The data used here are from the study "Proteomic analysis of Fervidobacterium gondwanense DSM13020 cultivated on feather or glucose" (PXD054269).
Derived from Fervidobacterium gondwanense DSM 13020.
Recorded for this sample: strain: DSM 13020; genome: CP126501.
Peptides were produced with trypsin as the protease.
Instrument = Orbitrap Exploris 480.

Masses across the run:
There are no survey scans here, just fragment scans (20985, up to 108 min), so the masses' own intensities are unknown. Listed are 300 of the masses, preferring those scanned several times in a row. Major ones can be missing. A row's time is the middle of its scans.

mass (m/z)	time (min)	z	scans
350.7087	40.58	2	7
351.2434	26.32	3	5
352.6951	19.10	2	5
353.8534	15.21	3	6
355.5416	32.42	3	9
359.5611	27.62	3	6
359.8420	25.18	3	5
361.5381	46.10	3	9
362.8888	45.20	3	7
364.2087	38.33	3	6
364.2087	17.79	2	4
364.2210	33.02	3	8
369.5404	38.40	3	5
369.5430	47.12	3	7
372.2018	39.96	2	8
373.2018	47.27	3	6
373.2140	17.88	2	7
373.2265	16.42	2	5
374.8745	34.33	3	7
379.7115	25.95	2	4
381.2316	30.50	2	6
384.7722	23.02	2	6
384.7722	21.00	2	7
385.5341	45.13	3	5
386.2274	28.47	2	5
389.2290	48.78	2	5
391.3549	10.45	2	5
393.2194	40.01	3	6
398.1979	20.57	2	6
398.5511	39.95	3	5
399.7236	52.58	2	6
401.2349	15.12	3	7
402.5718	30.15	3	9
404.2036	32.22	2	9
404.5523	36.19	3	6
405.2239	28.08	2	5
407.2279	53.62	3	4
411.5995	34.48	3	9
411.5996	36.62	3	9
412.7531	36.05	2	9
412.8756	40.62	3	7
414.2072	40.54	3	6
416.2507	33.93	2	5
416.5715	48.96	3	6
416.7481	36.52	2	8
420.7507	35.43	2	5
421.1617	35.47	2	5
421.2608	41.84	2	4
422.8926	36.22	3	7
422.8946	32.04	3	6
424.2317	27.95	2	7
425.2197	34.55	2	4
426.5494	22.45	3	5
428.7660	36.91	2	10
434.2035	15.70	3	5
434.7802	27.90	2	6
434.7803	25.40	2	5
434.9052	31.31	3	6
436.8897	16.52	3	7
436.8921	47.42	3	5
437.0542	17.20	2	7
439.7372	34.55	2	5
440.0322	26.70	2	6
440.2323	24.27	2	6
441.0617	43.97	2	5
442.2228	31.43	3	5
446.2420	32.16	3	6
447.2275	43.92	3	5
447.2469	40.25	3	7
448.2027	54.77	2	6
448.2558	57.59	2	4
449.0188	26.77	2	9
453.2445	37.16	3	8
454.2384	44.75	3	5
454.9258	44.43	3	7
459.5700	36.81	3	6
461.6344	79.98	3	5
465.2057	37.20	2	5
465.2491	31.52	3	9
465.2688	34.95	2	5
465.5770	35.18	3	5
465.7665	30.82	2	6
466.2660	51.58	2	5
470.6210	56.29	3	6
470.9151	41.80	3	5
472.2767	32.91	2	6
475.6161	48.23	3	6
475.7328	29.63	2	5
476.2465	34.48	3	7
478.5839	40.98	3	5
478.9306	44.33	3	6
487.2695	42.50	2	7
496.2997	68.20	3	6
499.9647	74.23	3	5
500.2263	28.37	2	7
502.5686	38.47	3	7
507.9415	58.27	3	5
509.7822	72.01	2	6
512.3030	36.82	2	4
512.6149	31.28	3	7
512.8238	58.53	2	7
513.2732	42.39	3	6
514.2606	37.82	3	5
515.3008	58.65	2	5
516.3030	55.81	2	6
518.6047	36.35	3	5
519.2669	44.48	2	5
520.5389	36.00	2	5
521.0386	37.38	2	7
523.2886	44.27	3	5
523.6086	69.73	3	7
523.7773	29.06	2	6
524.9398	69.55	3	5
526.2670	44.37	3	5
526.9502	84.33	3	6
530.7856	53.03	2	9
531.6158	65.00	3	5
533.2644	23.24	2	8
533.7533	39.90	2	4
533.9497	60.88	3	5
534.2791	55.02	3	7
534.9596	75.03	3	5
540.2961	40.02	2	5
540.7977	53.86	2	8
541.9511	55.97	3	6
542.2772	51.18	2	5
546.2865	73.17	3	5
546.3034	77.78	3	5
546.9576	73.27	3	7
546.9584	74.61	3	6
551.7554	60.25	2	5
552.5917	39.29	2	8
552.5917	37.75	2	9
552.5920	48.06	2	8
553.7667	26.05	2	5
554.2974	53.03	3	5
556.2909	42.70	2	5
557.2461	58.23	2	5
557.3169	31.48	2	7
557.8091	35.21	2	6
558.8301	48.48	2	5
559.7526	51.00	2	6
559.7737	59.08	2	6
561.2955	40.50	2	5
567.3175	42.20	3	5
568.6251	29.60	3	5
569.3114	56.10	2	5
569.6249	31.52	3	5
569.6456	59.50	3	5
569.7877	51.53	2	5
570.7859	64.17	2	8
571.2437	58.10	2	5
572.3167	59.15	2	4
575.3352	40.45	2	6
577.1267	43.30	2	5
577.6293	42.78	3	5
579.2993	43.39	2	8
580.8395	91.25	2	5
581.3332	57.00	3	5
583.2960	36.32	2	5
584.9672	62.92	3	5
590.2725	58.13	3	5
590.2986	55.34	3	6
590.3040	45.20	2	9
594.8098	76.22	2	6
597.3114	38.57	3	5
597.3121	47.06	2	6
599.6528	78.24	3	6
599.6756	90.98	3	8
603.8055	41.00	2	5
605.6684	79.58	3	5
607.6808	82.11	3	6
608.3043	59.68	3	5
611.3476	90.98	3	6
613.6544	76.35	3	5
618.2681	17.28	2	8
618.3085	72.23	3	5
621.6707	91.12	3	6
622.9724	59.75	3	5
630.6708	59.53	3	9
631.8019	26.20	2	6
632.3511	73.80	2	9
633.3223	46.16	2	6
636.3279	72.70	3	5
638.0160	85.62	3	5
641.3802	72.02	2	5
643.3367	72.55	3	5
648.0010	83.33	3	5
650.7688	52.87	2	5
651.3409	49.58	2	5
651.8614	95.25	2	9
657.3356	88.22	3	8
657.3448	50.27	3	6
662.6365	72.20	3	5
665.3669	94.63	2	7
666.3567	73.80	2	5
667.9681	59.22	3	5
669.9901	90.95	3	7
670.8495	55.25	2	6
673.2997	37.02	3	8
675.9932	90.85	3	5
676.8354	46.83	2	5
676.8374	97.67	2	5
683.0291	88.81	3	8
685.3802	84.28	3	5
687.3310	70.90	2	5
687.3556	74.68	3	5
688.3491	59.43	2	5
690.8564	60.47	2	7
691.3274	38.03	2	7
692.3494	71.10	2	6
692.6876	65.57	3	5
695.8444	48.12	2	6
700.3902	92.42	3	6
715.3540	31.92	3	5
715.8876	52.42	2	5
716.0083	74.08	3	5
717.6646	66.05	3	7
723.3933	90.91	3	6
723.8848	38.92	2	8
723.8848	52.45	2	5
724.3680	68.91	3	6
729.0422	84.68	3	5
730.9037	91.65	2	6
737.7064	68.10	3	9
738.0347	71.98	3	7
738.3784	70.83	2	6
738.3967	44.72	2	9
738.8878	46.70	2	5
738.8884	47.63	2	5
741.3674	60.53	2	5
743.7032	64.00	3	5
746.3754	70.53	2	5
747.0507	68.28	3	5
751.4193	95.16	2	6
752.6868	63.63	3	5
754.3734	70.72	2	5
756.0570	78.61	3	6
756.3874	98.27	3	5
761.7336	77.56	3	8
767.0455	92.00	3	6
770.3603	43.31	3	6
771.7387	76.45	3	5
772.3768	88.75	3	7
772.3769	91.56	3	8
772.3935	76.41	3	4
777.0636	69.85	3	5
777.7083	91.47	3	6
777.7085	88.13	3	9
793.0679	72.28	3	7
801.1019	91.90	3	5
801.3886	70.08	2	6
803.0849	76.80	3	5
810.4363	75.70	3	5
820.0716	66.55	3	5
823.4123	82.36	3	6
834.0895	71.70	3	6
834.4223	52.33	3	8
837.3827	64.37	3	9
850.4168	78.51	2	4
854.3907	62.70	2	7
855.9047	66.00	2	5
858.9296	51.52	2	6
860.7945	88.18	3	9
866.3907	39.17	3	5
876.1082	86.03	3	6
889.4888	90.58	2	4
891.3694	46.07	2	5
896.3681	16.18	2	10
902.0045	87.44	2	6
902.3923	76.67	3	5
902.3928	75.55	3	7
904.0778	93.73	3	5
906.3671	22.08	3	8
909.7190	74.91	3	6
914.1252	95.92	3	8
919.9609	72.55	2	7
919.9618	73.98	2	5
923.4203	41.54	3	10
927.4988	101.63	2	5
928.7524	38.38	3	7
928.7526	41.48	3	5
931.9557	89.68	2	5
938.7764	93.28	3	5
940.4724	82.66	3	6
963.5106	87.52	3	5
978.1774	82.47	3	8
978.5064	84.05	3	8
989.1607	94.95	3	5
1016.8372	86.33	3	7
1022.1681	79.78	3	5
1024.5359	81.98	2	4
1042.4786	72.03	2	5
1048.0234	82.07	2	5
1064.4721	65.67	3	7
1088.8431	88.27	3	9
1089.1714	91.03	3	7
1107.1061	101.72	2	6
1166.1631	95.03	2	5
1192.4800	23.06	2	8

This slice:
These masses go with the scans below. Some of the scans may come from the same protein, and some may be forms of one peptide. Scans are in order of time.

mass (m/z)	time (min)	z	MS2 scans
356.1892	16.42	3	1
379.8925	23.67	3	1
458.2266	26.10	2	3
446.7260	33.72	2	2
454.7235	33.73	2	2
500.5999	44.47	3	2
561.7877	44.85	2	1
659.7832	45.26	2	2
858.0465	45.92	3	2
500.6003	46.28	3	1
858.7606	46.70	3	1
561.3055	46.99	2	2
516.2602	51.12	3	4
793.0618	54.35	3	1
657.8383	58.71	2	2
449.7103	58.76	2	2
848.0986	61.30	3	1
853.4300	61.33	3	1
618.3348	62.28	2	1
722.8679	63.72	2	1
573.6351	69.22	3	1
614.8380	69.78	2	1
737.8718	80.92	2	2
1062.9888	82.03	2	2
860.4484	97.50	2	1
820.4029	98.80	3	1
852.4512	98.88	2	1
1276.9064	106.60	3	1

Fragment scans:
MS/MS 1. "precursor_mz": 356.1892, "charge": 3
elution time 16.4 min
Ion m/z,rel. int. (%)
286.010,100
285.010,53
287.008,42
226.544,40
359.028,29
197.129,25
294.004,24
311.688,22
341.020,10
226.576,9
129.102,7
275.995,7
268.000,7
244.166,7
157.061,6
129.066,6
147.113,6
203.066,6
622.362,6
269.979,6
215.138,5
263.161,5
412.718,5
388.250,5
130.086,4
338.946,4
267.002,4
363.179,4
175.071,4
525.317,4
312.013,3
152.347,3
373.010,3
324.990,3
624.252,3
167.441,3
Peptide: EISDPHQIK
Probability correct: 90%
Source protein: Malonyl CoA-acyl carrier protein transacylase (SAMN02745226_00609, A0A1M7S711)
Assignments: 147.113 y1; 388.250 y3; 525.317 y4; 263.161 y4++; 622.362 y5; 311.688 y5++; 412.718 y7++; 129.102 y1-H2O; 130.086 y1-NH3; 215.138 a2

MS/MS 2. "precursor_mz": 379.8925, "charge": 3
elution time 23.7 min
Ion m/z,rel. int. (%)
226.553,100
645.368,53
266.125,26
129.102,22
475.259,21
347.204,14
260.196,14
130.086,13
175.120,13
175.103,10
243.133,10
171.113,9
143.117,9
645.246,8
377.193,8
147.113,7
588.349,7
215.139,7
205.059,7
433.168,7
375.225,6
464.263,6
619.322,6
Peptide: unknown

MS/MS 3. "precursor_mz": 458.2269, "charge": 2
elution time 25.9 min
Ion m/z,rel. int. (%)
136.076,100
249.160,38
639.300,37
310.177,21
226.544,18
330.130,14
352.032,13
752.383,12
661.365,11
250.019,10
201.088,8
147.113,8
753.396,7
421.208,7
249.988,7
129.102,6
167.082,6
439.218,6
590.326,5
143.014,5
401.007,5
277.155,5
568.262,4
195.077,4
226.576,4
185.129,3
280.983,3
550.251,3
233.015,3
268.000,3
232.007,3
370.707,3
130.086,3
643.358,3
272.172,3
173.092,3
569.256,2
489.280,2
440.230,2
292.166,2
Peptide: YLAEEYK
Probability correct: 99%
Source protein: Carbohydrate ABC transporter substrate-binding protein, CUT1 family (SAMN02745226_01350, A0A1M7SYG6)
Assignments: 147.113 y1; 310.177 y2; 439.218 y3; 568.262 y4; 639.300 y5; 752.383 y6; 277.155 b2; 129.102 y1-H2O; 130.086 y1-NH3; 292.166 y2-H2O; 421.208 y3-H2O; 550.251 y4-H2O; 249.160 a2; 173.092 internal AE-CO; 185.129 internal LA; 201.088 internal AE; 330.130 internal AEE; 136.076 imm(Y)

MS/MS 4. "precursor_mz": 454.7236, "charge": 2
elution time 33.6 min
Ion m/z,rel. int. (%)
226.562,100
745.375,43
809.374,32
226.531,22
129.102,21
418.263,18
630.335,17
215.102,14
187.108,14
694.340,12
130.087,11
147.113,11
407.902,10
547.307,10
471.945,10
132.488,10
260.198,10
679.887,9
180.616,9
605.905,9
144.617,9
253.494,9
Peptide: VDM[Oxidation]ESAIK
Probability correct: 99%
Source protein: Carbohydrate ABC transporter substrate-binding protein, CUT1 family (SAMN02745226_01350, A0A1M7SYG6)
Assignments: 147.113 y1; 260.198 y2; 418.263 y4; 547.307 y5; 694.340 y6; 809.374 y7; 215.102 b2; 129.102 y1-H2O; 130.087 y1-NH3; 745.375 y7-CH4SO; 187.108 a2

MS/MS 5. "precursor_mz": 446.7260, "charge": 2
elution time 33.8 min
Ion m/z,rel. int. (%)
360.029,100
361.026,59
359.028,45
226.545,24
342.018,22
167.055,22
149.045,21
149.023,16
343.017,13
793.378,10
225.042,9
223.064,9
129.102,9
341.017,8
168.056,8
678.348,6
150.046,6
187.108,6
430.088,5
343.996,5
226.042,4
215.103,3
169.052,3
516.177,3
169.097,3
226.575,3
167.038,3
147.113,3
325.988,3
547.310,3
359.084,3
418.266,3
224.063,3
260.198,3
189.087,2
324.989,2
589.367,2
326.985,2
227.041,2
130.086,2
Compared with scan 4, the neutral mass is about 16.00 Da lighter. The peaks in common include that scan's b2, y1, y2, y4 and y5. Shifted by that mass: scan 4's y6 to 678.348, y7 to 793.378.
Peptide: VDMESAIK
Probability correct: 90%
Source protein: Carbohydrate ABC transporter substrate-binding protein, CUT1 family (SAMN02745226_01350, A0A1M7SYG6)
Assignments: 147.113 y1; 260.198 y2; 418.266 y4; 547.310 y5; 678.348 y6; 793.378 y7; 215.103 b2; 129.102 y1-H2O; 130.086 y1-NH3; 187.108 a2

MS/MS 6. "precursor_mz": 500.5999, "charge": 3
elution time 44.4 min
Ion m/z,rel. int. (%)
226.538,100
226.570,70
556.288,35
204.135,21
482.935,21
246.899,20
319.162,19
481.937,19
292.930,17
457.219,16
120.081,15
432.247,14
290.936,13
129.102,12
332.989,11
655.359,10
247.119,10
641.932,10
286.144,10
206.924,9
Peptide: HFTAVVQEGVLDGK
Probability correct: 90%
Source protein: Malonyl CoA-acyl carrier protein transacylase (SAMN02745226_00609, A0A1M7S711)
Assignments: 204.135 y2; 319.162 y3; 432.247 y4; 457.219 b4; 556.288 b5; 655.359 b6; 129.102 y1-H2O; 120.081 imm(F)

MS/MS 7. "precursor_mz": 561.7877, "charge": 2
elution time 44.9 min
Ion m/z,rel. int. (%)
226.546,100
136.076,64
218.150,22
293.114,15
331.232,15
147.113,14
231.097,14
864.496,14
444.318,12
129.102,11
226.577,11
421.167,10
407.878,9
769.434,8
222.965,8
Peptide: EYEAGEIALK
Probability correct: 90%
Source protein: Glycerophosphoryl diester phosphodiesterase (SAMN02745226_00603, A0A1M7S6V4)
Assignments: 147.113 y1; 331.232 y3; 444.318 y4; 293.114 b2; 129.102 y1-H2O; 136.076 imm(Y)

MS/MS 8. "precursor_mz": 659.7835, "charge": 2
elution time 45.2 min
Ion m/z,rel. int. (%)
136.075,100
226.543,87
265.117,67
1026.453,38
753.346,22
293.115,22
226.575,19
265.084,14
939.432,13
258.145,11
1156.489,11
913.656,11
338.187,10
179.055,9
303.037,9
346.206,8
Peptide: YESWDEYAQK
Probability correct: 90%
Source protein: Malonyl CoA-acyl carrier protein transacylase (SAMN02745226_00609, A0A1M7S711)
Assignments: 346.206 y3; 753.346 y6; 939.432 y7; 1026.453 y8; 293.115 b2; 258.145 y2-NH3; 265.117 a2; 136.075 imm(Y)

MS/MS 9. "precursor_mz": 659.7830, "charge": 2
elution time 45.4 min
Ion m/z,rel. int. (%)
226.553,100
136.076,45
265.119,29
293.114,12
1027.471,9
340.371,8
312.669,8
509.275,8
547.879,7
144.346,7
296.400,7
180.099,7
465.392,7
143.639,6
Peptide: YESWDEYAQK
Probability correct: 60%
Source protein: Malonyl CoA-acyl carrier protein transacylase (SAMN02745226_00609, A0A1M7S711), if the peptide is right
Assignments: 509.275 y4; 293.114 b2; 265.119 a2; 136.076 imm(Y)

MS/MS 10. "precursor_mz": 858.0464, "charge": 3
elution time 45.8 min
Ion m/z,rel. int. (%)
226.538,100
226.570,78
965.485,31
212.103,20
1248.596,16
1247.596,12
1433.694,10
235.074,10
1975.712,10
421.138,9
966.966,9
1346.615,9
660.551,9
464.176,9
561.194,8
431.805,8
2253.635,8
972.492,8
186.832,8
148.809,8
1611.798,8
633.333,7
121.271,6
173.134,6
Peptide: unidentified

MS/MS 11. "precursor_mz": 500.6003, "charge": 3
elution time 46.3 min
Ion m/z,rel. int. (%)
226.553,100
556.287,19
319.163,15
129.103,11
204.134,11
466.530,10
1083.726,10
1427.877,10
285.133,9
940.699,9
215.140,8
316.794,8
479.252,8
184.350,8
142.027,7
Same precursor as scan 6, but 2 min later. Shared peaks include that scan's b5, y2 and y3.
Peptide: HFTAVVQEGVLDGK
Probability correct: 90%
Source protein: Malonyl CoA-acyl carrier protein transacylase (SAMN02745226_00609, A0A1M7S711)
Assignments: 204.134 y2; 319.163 y3; 285.133 b2; 556.287 b5; 129.103 y1-H2O

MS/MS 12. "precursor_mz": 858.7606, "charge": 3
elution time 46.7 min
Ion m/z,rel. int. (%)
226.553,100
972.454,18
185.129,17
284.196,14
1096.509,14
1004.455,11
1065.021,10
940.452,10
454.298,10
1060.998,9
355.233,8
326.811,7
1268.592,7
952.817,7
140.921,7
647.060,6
Peptide: LAVVAIGGNAVNRPGEEATAENM[Oxidation]M[Oxidation]K
Probability correct: 55%
Source protein: Carbamate kinase (SAMN02745226_00230, A0A1M7RW14), if the peptide is right
Assignments: 1004.455 y19++; 1060.998 y20++; 1096.509 y21++; 185.129 b2; 284.196 b3; 454.298 b5; 972.454 y19-CH4SO++

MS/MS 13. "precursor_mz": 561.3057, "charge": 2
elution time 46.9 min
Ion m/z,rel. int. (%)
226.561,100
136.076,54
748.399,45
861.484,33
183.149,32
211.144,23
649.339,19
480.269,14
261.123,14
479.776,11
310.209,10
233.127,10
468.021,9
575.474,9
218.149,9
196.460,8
Peptide: YPIVMNSVAK
Probability correct: 99%
Source protein: Malonyl CoA-acyl carrier protein transacylase (SAMN02745226_00609, A0A1M7S711)
Assignments: 218.149 y2; 649.339 y6; 748.399 y7; 861.484 y8; 479.776 y9++; 261.123 b2; 233.127 a2; 183.149 internal PI-CO; 211.144 internal PI; 136.076 imm(Y)

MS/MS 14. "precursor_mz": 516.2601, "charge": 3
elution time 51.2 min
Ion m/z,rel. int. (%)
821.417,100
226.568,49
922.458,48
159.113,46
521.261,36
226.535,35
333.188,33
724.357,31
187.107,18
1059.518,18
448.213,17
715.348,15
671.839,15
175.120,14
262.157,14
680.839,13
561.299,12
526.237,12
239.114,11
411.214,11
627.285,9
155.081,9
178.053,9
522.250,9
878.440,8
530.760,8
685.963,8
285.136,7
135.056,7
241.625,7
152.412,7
Peptide: VSGPFHTPYLDSAR
Probability correct: 99%
Source protein: Malonyl CoA-acyl carrier protein transacylase (SAMN02745226_00609, A0A1M7S711)
Assignments: 175.120 y1; 333.188 y3; 448.213 y4; 561.299 y5; 724.357 y6; 821.417 y7; 411.214 y7++; 922.458 y8; 1059.518 y9; 680.839 y12++; 187.107 b2; 521.261 y9-H2O++; 671.839 y12-H2O++; 715.348 y13-H2O++; 159.113 a2; 155.081 internal GP; 239.114 internal HT; 285.136 internal FH

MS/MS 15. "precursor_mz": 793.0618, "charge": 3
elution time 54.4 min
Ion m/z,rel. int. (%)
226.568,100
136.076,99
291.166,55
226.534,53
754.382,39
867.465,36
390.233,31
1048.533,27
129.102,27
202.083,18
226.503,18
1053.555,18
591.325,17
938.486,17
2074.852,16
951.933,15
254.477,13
Peptide: KYEGLYIANYNSNEQTVVSGK
Probability correct: 90%
Source protein: Malonyl CoA-acyl carrier protein transacylase (SAMN02745226_00609, A0A1M7S711)
Assignments: 291.166 y3; 390.233 y4; 1048.533 y10; 591.325 b5; 754.382 b6; 867.465 b7; 938.486 b8; 129.102 y1-H2O; 202.083 internal NS; 136.076 imm(Y)

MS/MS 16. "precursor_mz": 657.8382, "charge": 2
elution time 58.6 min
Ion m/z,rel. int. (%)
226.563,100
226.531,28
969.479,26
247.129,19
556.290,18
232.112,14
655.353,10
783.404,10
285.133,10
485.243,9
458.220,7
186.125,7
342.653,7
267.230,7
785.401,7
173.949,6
Relative to scan 6, the neutral mass is about 185.12 Da lighter. The peaks in common include scan 6's b5 and b6. Shifted by that mass: scan 6's y4 to 247.129 (y2 here).
Peptide: HFTAVVQEGVLD
Probability correct: 99%
Source protein: Malonyl CoA-acyl carrier protein transacylase (SAMN02745226_00609, A0A1M7S711)
Assignments: 247.129 y2; 285.133 b2; 556.290 b5; 655.353 b6; 783.404 b7; 969.479 b9; 485.243 b9++

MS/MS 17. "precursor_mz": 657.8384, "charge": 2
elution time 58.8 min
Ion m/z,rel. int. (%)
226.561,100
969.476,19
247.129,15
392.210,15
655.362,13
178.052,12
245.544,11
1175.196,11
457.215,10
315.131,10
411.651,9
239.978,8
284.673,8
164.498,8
The same precursor as scan 16 and at about the same time. The peaks in common include scan 16's b6, b9 and y2.
Peptide: HFTAVVQEGVLD
Probability correct: 90%
Source protein: Malonyl CoA-acyl carrier protein transacylase (SAMN02745226_00609, A0A1M7S711)
Assignments: 247.129 y2; 457.215 b4; 655.362 b6; 392.210 b7++; 969.476 b9; 315.131 internal QEG

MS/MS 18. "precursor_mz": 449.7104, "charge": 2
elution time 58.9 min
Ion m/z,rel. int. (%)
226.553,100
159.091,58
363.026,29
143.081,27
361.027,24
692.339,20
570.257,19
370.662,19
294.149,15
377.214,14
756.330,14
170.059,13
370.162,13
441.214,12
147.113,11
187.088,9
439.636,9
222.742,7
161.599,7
Peptide: AAWEFM[Oxidation]K
Probability correct: 99%
Source protein: Carbohydrate ABC transporter substrate-binding protein, CUT1 family (SAMN02745226_01350, A0A1M7SYG6)
Assignments: 147.113 y1; 294.149 y2; 441.214 y3; 570.257 y4; 756.330 y5; 143.081 b2; 692.339 y5-CH4SO; 370.162 y5-NH3++; 159.091 imm(W)

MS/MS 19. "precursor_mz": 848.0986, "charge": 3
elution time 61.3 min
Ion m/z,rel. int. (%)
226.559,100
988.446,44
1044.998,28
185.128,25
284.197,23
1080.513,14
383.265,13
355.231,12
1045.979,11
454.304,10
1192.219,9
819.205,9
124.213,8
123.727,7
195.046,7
Peptide: LAVVAIGGNAVNRPGEEATAENMMK
Probability correct: 60%
Source protein: Carbamate kinase (SAMN02745226_00230, A0A1M7RW14), if the peptide is right
Assignments: 988.446 y19++; 1044.998 y20++; 1080.513 y21++; 185.128 b2; 284.197 b3; 383.265 b4; 454.304 b5

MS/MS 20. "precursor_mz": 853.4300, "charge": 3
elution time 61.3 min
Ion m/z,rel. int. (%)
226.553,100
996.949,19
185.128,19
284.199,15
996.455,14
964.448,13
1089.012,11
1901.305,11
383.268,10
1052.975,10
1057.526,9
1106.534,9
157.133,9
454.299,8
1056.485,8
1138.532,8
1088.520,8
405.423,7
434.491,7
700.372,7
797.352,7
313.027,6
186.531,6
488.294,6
Peptide: LAVVAIGGNAVNRPGEEATAENM[Oxidation]MK
Probability correct: 45%
Other candidates: LAVVAIGGNAVNRPGEEATAENMM[Oxidation]K (40%)
Source protein: Carbamate kinase (SAMN02745226_00230, A0A1M7RW14)
Assignments (top candidate): 797.352 y14++; 996.455 y19++; 1052.975 y20++; 1088.520 y21++; 185.128 b2; 284.199 b3; 383.268 b4; 454.299 b5; 964.448 y19-CH4SO++; 157.133 a2; 996.949 y19++ isotope; 1089.012 y21++ isotope

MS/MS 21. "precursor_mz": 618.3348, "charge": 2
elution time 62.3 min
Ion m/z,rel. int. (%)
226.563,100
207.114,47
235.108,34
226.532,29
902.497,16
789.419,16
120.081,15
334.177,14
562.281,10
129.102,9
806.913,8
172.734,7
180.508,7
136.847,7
Peptide: SFVINLTEQGK
Probability correct: 90%
Source protein: Malonyl CoA-acyl carrier protein transacylase (SAMN02745226_00609, A0A1M7S711)
Assignments: 562.281 y5; 789.419 y7; 902.497 y8; 235.108 b2; 334.177 b3; 129.102 y1-H2O; 207.114 a2; 120.081 imm(F)

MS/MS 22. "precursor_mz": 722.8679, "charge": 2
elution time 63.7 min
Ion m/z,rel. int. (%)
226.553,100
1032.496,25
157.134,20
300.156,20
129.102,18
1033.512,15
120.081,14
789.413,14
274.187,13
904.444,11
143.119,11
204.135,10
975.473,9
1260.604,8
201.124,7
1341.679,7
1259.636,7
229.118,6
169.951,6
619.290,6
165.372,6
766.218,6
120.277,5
Peptide: AIDLGADGIETDVR
Probability correct: 99%
Source protein: Glycerophosphoryl diester phosphodiesterase (SAMN02745226_00603, A0A1M7S6V4)
Assignments: 274.187 y2; 789.413 y7; 904.444 y8; 975.473 y9; 1032.496 y10; 1260.604 y12; 300.156 b3; 157.134 a2

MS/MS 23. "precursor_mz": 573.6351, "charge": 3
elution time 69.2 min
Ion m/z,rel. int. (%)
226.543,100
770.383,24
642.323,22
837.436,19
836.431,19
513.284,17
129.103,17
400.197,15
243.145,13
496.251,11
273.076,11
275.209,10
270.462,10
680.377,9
Peptide: HYVLEQISGPVYWK
Probability correct: 90%
Source protein: Malonyl CoA-acyl carrier protein transacylase (SAMN02745226_00609, A0A1M7S711)
Assignments: 496.251 y3; 836.431 y7; 400.197 b3; 513.284 b4; 642.323 b5; 770.383 b6; 129.103 y1-H2O; 837.436 y7 isotope

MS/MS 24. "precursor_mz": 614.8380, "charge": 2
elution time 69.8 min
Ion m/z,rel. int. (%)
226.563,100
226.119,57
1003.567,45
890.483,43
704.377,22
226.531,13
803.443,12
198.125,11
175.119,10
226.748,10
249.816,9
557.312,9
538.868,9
Peptide: PQLSVWTEIR
Probability correct: 99%
Source protein: Carbohydrate ABC transporter substrate-binding protein, CUT1 family (SAMN02745226_01350, A0A1M7SYG6)
Assignments: 175.119 y1; 704.377 y5; 803.443 y6; 890.483 y7; 1003.567 y8; 226.119 b2; 557.312 y9-H2O++; 198.125 a2

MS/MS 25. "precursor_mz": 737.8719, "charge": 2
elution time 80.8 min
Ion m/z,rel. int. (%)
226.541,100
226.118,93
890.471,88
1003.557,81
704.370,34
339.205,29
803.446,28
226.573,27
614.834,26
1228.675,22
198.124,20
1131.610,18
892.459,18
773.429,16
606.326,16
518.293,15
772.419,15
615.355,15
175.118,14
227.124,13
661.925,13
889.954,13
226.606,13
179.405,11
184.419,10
Compared with scan 24, the neutral mass is about 246.07 Da heavier. Shared peaks include scan 24's y1, y5, y6, y7 and y8.
Peptide: MDPQLSVWTEIR
Probability correct: 99%
Source protein: Carbohydrate ABC transporter substrate-binding protein, CUT1 family (SAMN02745226_01350, A0A1M7SYG6)
Assignments: 175.118 y1; 518.293 y4; 704.370 y5; 803.446 y6; 890.471 y7; 1003.557 y8; 1131.610 y9; 1228.675 y10; 614.834 y10++; 606.326 y10-NH3++; 198.124 internal PQ-CO; 226.118 internal PQ; 339.205 internal PQL

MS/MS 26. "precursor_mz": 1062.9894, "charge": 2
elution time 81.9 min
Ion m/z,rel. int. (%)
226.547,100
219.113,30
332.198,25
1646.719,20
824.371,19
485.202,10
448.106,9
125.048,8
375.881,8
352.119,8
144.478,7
Peptide: AFIFPGQGSQYSGMASDFSK
Probability correct: 60%
Source protein: Malonyl CoA-acyl carrier protein transacylase (SAMN02745226_00609, A0A1M7S711), if the peptide is right
Assignments: 1646.719 y16; 219.113 b2; 332.198 b3; 824.371 y8-H2O

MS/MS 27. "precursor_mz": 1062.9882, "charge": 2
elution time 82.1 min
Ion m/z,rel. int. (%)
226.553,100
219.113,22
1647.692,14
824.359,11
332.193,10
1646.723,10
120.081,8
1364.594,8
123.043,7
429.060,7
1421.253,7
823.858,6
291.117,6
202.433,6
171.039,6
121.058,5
Peptide: AFIFPGQGSQYSGMASDFSK
Probability correct: 60%
Source protein: Malonyl CoA-acyl carrier protein transacylase (SAMN02745226_00609, A0A1M7S711), if the peptide is right
Assignments: 1364.594 y13; 1646.723 y16; 823.858 y16++; 219.113 b2; 332.193 b3; 824.359 y8-H2O; 120.081 imm(F)

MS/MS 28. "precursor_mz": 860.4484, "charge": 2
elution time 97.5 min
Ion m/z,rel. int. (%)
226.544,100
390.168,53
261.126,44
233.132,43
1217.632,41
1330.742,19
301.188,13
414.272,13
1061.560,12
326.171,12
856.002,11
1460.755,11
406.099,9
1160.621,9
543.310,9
Peptide: M[Oxidation]LELGVEEFIELGPK
Probability correct: 99%
Source protein: Malonyl CoA-acyl carrier protein transacylase (SAMN02745226_00609, A0A1M7S711)
Assignments: 301.188 y3; 414.272 y4; 543.310 y5; 1061.560 y9; 1160.621 y10; 1217.632 y11; 1330.742 y12; 261.126 b2; 390.168 b3; 326.171 b3-CH4SO; 233.132 a2

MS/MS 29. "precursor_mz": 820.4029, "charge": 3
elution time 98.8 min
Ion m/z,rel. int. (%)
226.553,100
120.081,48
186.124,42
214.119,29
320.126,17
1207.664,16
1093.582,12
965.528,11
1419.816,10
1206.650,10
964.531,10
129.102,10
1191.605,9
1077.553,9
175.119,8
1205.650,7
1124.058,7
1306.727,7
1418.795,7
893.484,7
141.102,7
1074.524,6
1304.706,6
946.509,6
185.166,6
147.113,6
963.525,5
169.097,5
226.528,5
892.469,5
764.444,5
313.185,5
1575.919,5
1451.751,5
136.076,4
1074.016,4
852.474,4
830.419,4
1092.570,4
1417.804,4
Peptide: NVVSTMFNDFINGKVDMESAIK
Probability correct: 90%
Source protein: Carbohydrate ABC transporter substrate-binding protein, CUT1 family (SAMN02745226_01350, A0A1M7SYG6)
Assignments: 147.113 y1; 1077.553 y10; 1191.605 y11; 1304.706 y12; 1451.751 y13; 1074.016 y19++; 214.119 b2; 313.185 b3; 129.102 y1-H2O; 186.124 a2; 320.126 internal STM; 120.081 imm(F); 1074.524 y19++ isotope

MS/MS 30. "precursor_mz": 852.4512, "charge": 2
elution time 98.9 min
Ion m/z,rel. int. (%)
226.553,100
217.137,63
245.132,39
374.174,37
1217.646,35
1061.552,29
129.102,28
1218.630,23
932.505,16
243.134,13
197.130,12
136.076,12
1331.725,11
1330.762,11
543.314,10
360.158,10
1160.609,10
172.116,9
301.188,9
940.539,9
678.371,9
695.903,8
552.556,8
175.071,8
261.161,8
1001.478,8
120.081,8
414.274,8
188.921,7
Relative to scan 28, the neutral mass is about 15.99 Da lighter. Recurring here: that scan's y3, y4, y5, y9, y10 and y11. Moved by the same mass: scan 28's b2 to 245.132, b3 to 374.174.
Peptide: MLELGVEEFIELGPK
Probability correct: 99%
Source protein: Malonyl CoA-acyl carrier protein transacylase (SAMN02745226_00609, A0A1M7S711)
Assignments: 301.188 y3; 414.274 y4; 543.314 y5; 932.505 y8; 1061.552 y9; 1160.609 y10; 1217.646 y11; 245.132 b2; 374.174 b3; 129.102 y1-H2O; 217.137 a2; 243.134 internal LE; 261.161 internal FI; 120.081 imm(F)

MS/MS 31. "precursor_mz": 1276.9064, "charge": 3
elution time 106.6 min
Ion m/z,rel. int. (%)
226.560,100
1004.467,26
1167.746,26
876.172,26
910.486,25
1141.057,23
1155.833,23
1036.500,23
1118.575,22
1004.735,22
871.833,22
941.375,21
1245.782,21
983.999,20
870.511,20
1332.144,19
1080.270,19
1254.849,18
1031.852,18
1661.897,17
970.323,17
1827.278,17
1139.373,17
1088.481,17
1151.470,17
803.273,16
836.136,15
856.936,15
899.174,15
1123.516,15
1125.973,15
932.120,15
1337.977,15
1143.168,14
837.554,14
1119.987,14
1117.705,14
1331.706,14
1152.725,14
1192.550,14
Peptide: no peptide assigned

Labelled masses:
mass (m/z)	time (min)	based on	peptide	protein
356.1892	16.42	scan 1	EISDPHQIK	Malonyl CoA-acyl carrier protein transacylase (A0A1M7S711)
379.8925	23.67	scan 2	unknown	-
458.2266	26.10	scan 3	YLAEEYK	Carbohydrate ABC transporter substrate-binding protein, CUT1 family (A0A1M7SYG6)
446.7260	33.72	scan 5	VDMESAIK	Carbohydrate ABC transporter substrate-binding protein, CUT1 family (A0A1M7SYG6)
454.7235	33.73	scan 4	VDM[Oxidation]ESAIK	Carbohydrate ABC transporter substrate-binding protein, CUT1 family (A0A1M7SYG6)
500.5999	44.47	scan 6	HFTAVVQEGVLDGK	Malonyl CoA-acyl carrier protein transacylase (A0A1M7S711)
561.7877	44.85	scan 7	EYEAGEIALK	Glycerophosphoryl diester phosphodiesterase (A0A1M7S6V4)
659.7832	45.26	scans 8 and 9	YESWDEYAQK	Malonyl CoA-acyl carrier protein transacylase (A0A1M7S711)
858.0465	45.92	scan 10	unknown	-
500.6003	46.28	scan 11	HFTAVVQEGVLDGK	Malonyl CoA-acyl carrier protein transacylase (A0A1M7S711)
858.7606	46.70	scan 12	LAVVAIGGNAVNRPGEEATAENM[Oxidation]M[Oxidation]K (uncertain)	Carbamate kinase (A0A1M7RW14), if the peptide is right
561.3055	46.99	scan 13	YPIVMNSVAK	Malonyl CoA-acyl carrier protein transacylase (A0A1M7S711)
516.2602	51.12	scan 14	VSGPFHTPYLDSAR	Malonyl CoA-acyl carrier protein transacylase (A0A1M7S711)
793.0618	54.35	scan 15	KYEGLYIANYNSNEQTVVSGK	Malonyl CoA-acyl carrier protein transacylase (A0A1M7S711)
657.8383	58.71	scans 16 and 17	HFTAVVQEGVLD	Malonyl CoA-acyl carrier protein transacylase (A0A1M7S711)
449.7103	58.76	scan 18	AAWEFM[Oxidation]K	Carbohydrate ABC transporter substrate-binding protein, CUT1 family (A0A1M7SYG6)
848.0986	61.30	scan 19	LAVVAIGGNAVNRPGEEATAENMMK (uncertain)	Carbamate kinase (A0A1M7RW14), if the peptide is right
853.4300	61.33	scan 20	LAVVAIGGNAVNRPGEEATAENM[Oxidation]MK (site uncertain)	Carbamate kinase (A0A1M7RW14)
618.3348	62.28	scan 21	SFVINLTEQGK	Malonyl CoA-acyl carrier protein transacylase (A0A1M7S711)
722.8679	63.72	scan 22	AIDLGADGIETDVR	Glycerophosphoryl diester phosphodiesterase (A0A1M7S6V4)
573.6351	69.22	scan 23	HYVLEQISGPVYWK	Malonyl CoA-acyl carrier protein transacylase (A0A1M7S711)
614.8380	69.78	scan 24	PQLSVWTEIR	Carbohydrate ABC transporter substrate-binding protein, CUT1 family (A0A1M7SYG6)
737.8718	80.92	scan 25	MDPQLSVWTEIR	Carbohydrate ABC transporter substrate-binding protein, CUT1 family (A0A1M7SYG6)
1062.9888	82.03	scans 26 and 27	AFIFPGQGSQYSGMASDFSK (uncertain)	Malonyl CoA-acyl carrier protein transacylase (A0A1M7S711), if the peptide is right
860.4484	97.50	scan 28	M[Oxidation]LELGVEEFIELGPK	Malonyl CoA-acyl carrier protein transacylase (A0A1M7S711)
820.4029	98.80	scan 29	NVVSTMFNDFINGKVDMESAIK	Carbohydrate ABC transporter substrate-binding protein, CUT1 family (A0A1M7SYG6)
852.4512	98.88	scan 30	MLELGVEEFIELGPK	Malonyl CoA-acyl carrier protein transacylase (A0A1M7S711)
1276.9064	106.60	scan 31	unknown	-

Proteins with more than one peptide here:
- Scans 1, 6, 8, 11, 13, 14, 15, 16, 17, 21, 23, 28 and 30: 10 peptides of Malonyl CoA-acyl carrier protein transacylase (SAMN02745226_00609, A0A1M7S711). These scans cover residues 24-33, 145-165, 171-181, 188-201, 218-250, 256-270 and 286-299 of its 299 residues. Scans 9, 26 and 27 may belong here too.
- Scans 3, 4, 5, 18, 24, 25 and 29: 6 peptides of Carbohydrate ABC transporter substrate-binding protein, CUT1 family (SAMN02745226_01350, A0A1M7SYG6). These scans cover residues 313-319, 371-404 and 413-419 of its 419 residues.
- Scans 7 and 22: 2 peptides of Glycerophosphoryl diester phosphodiesterase (SAMN02745226_00603, A0A1M7S6V4). These scans cover residues 24-37 and 102-111 of its 228 residues.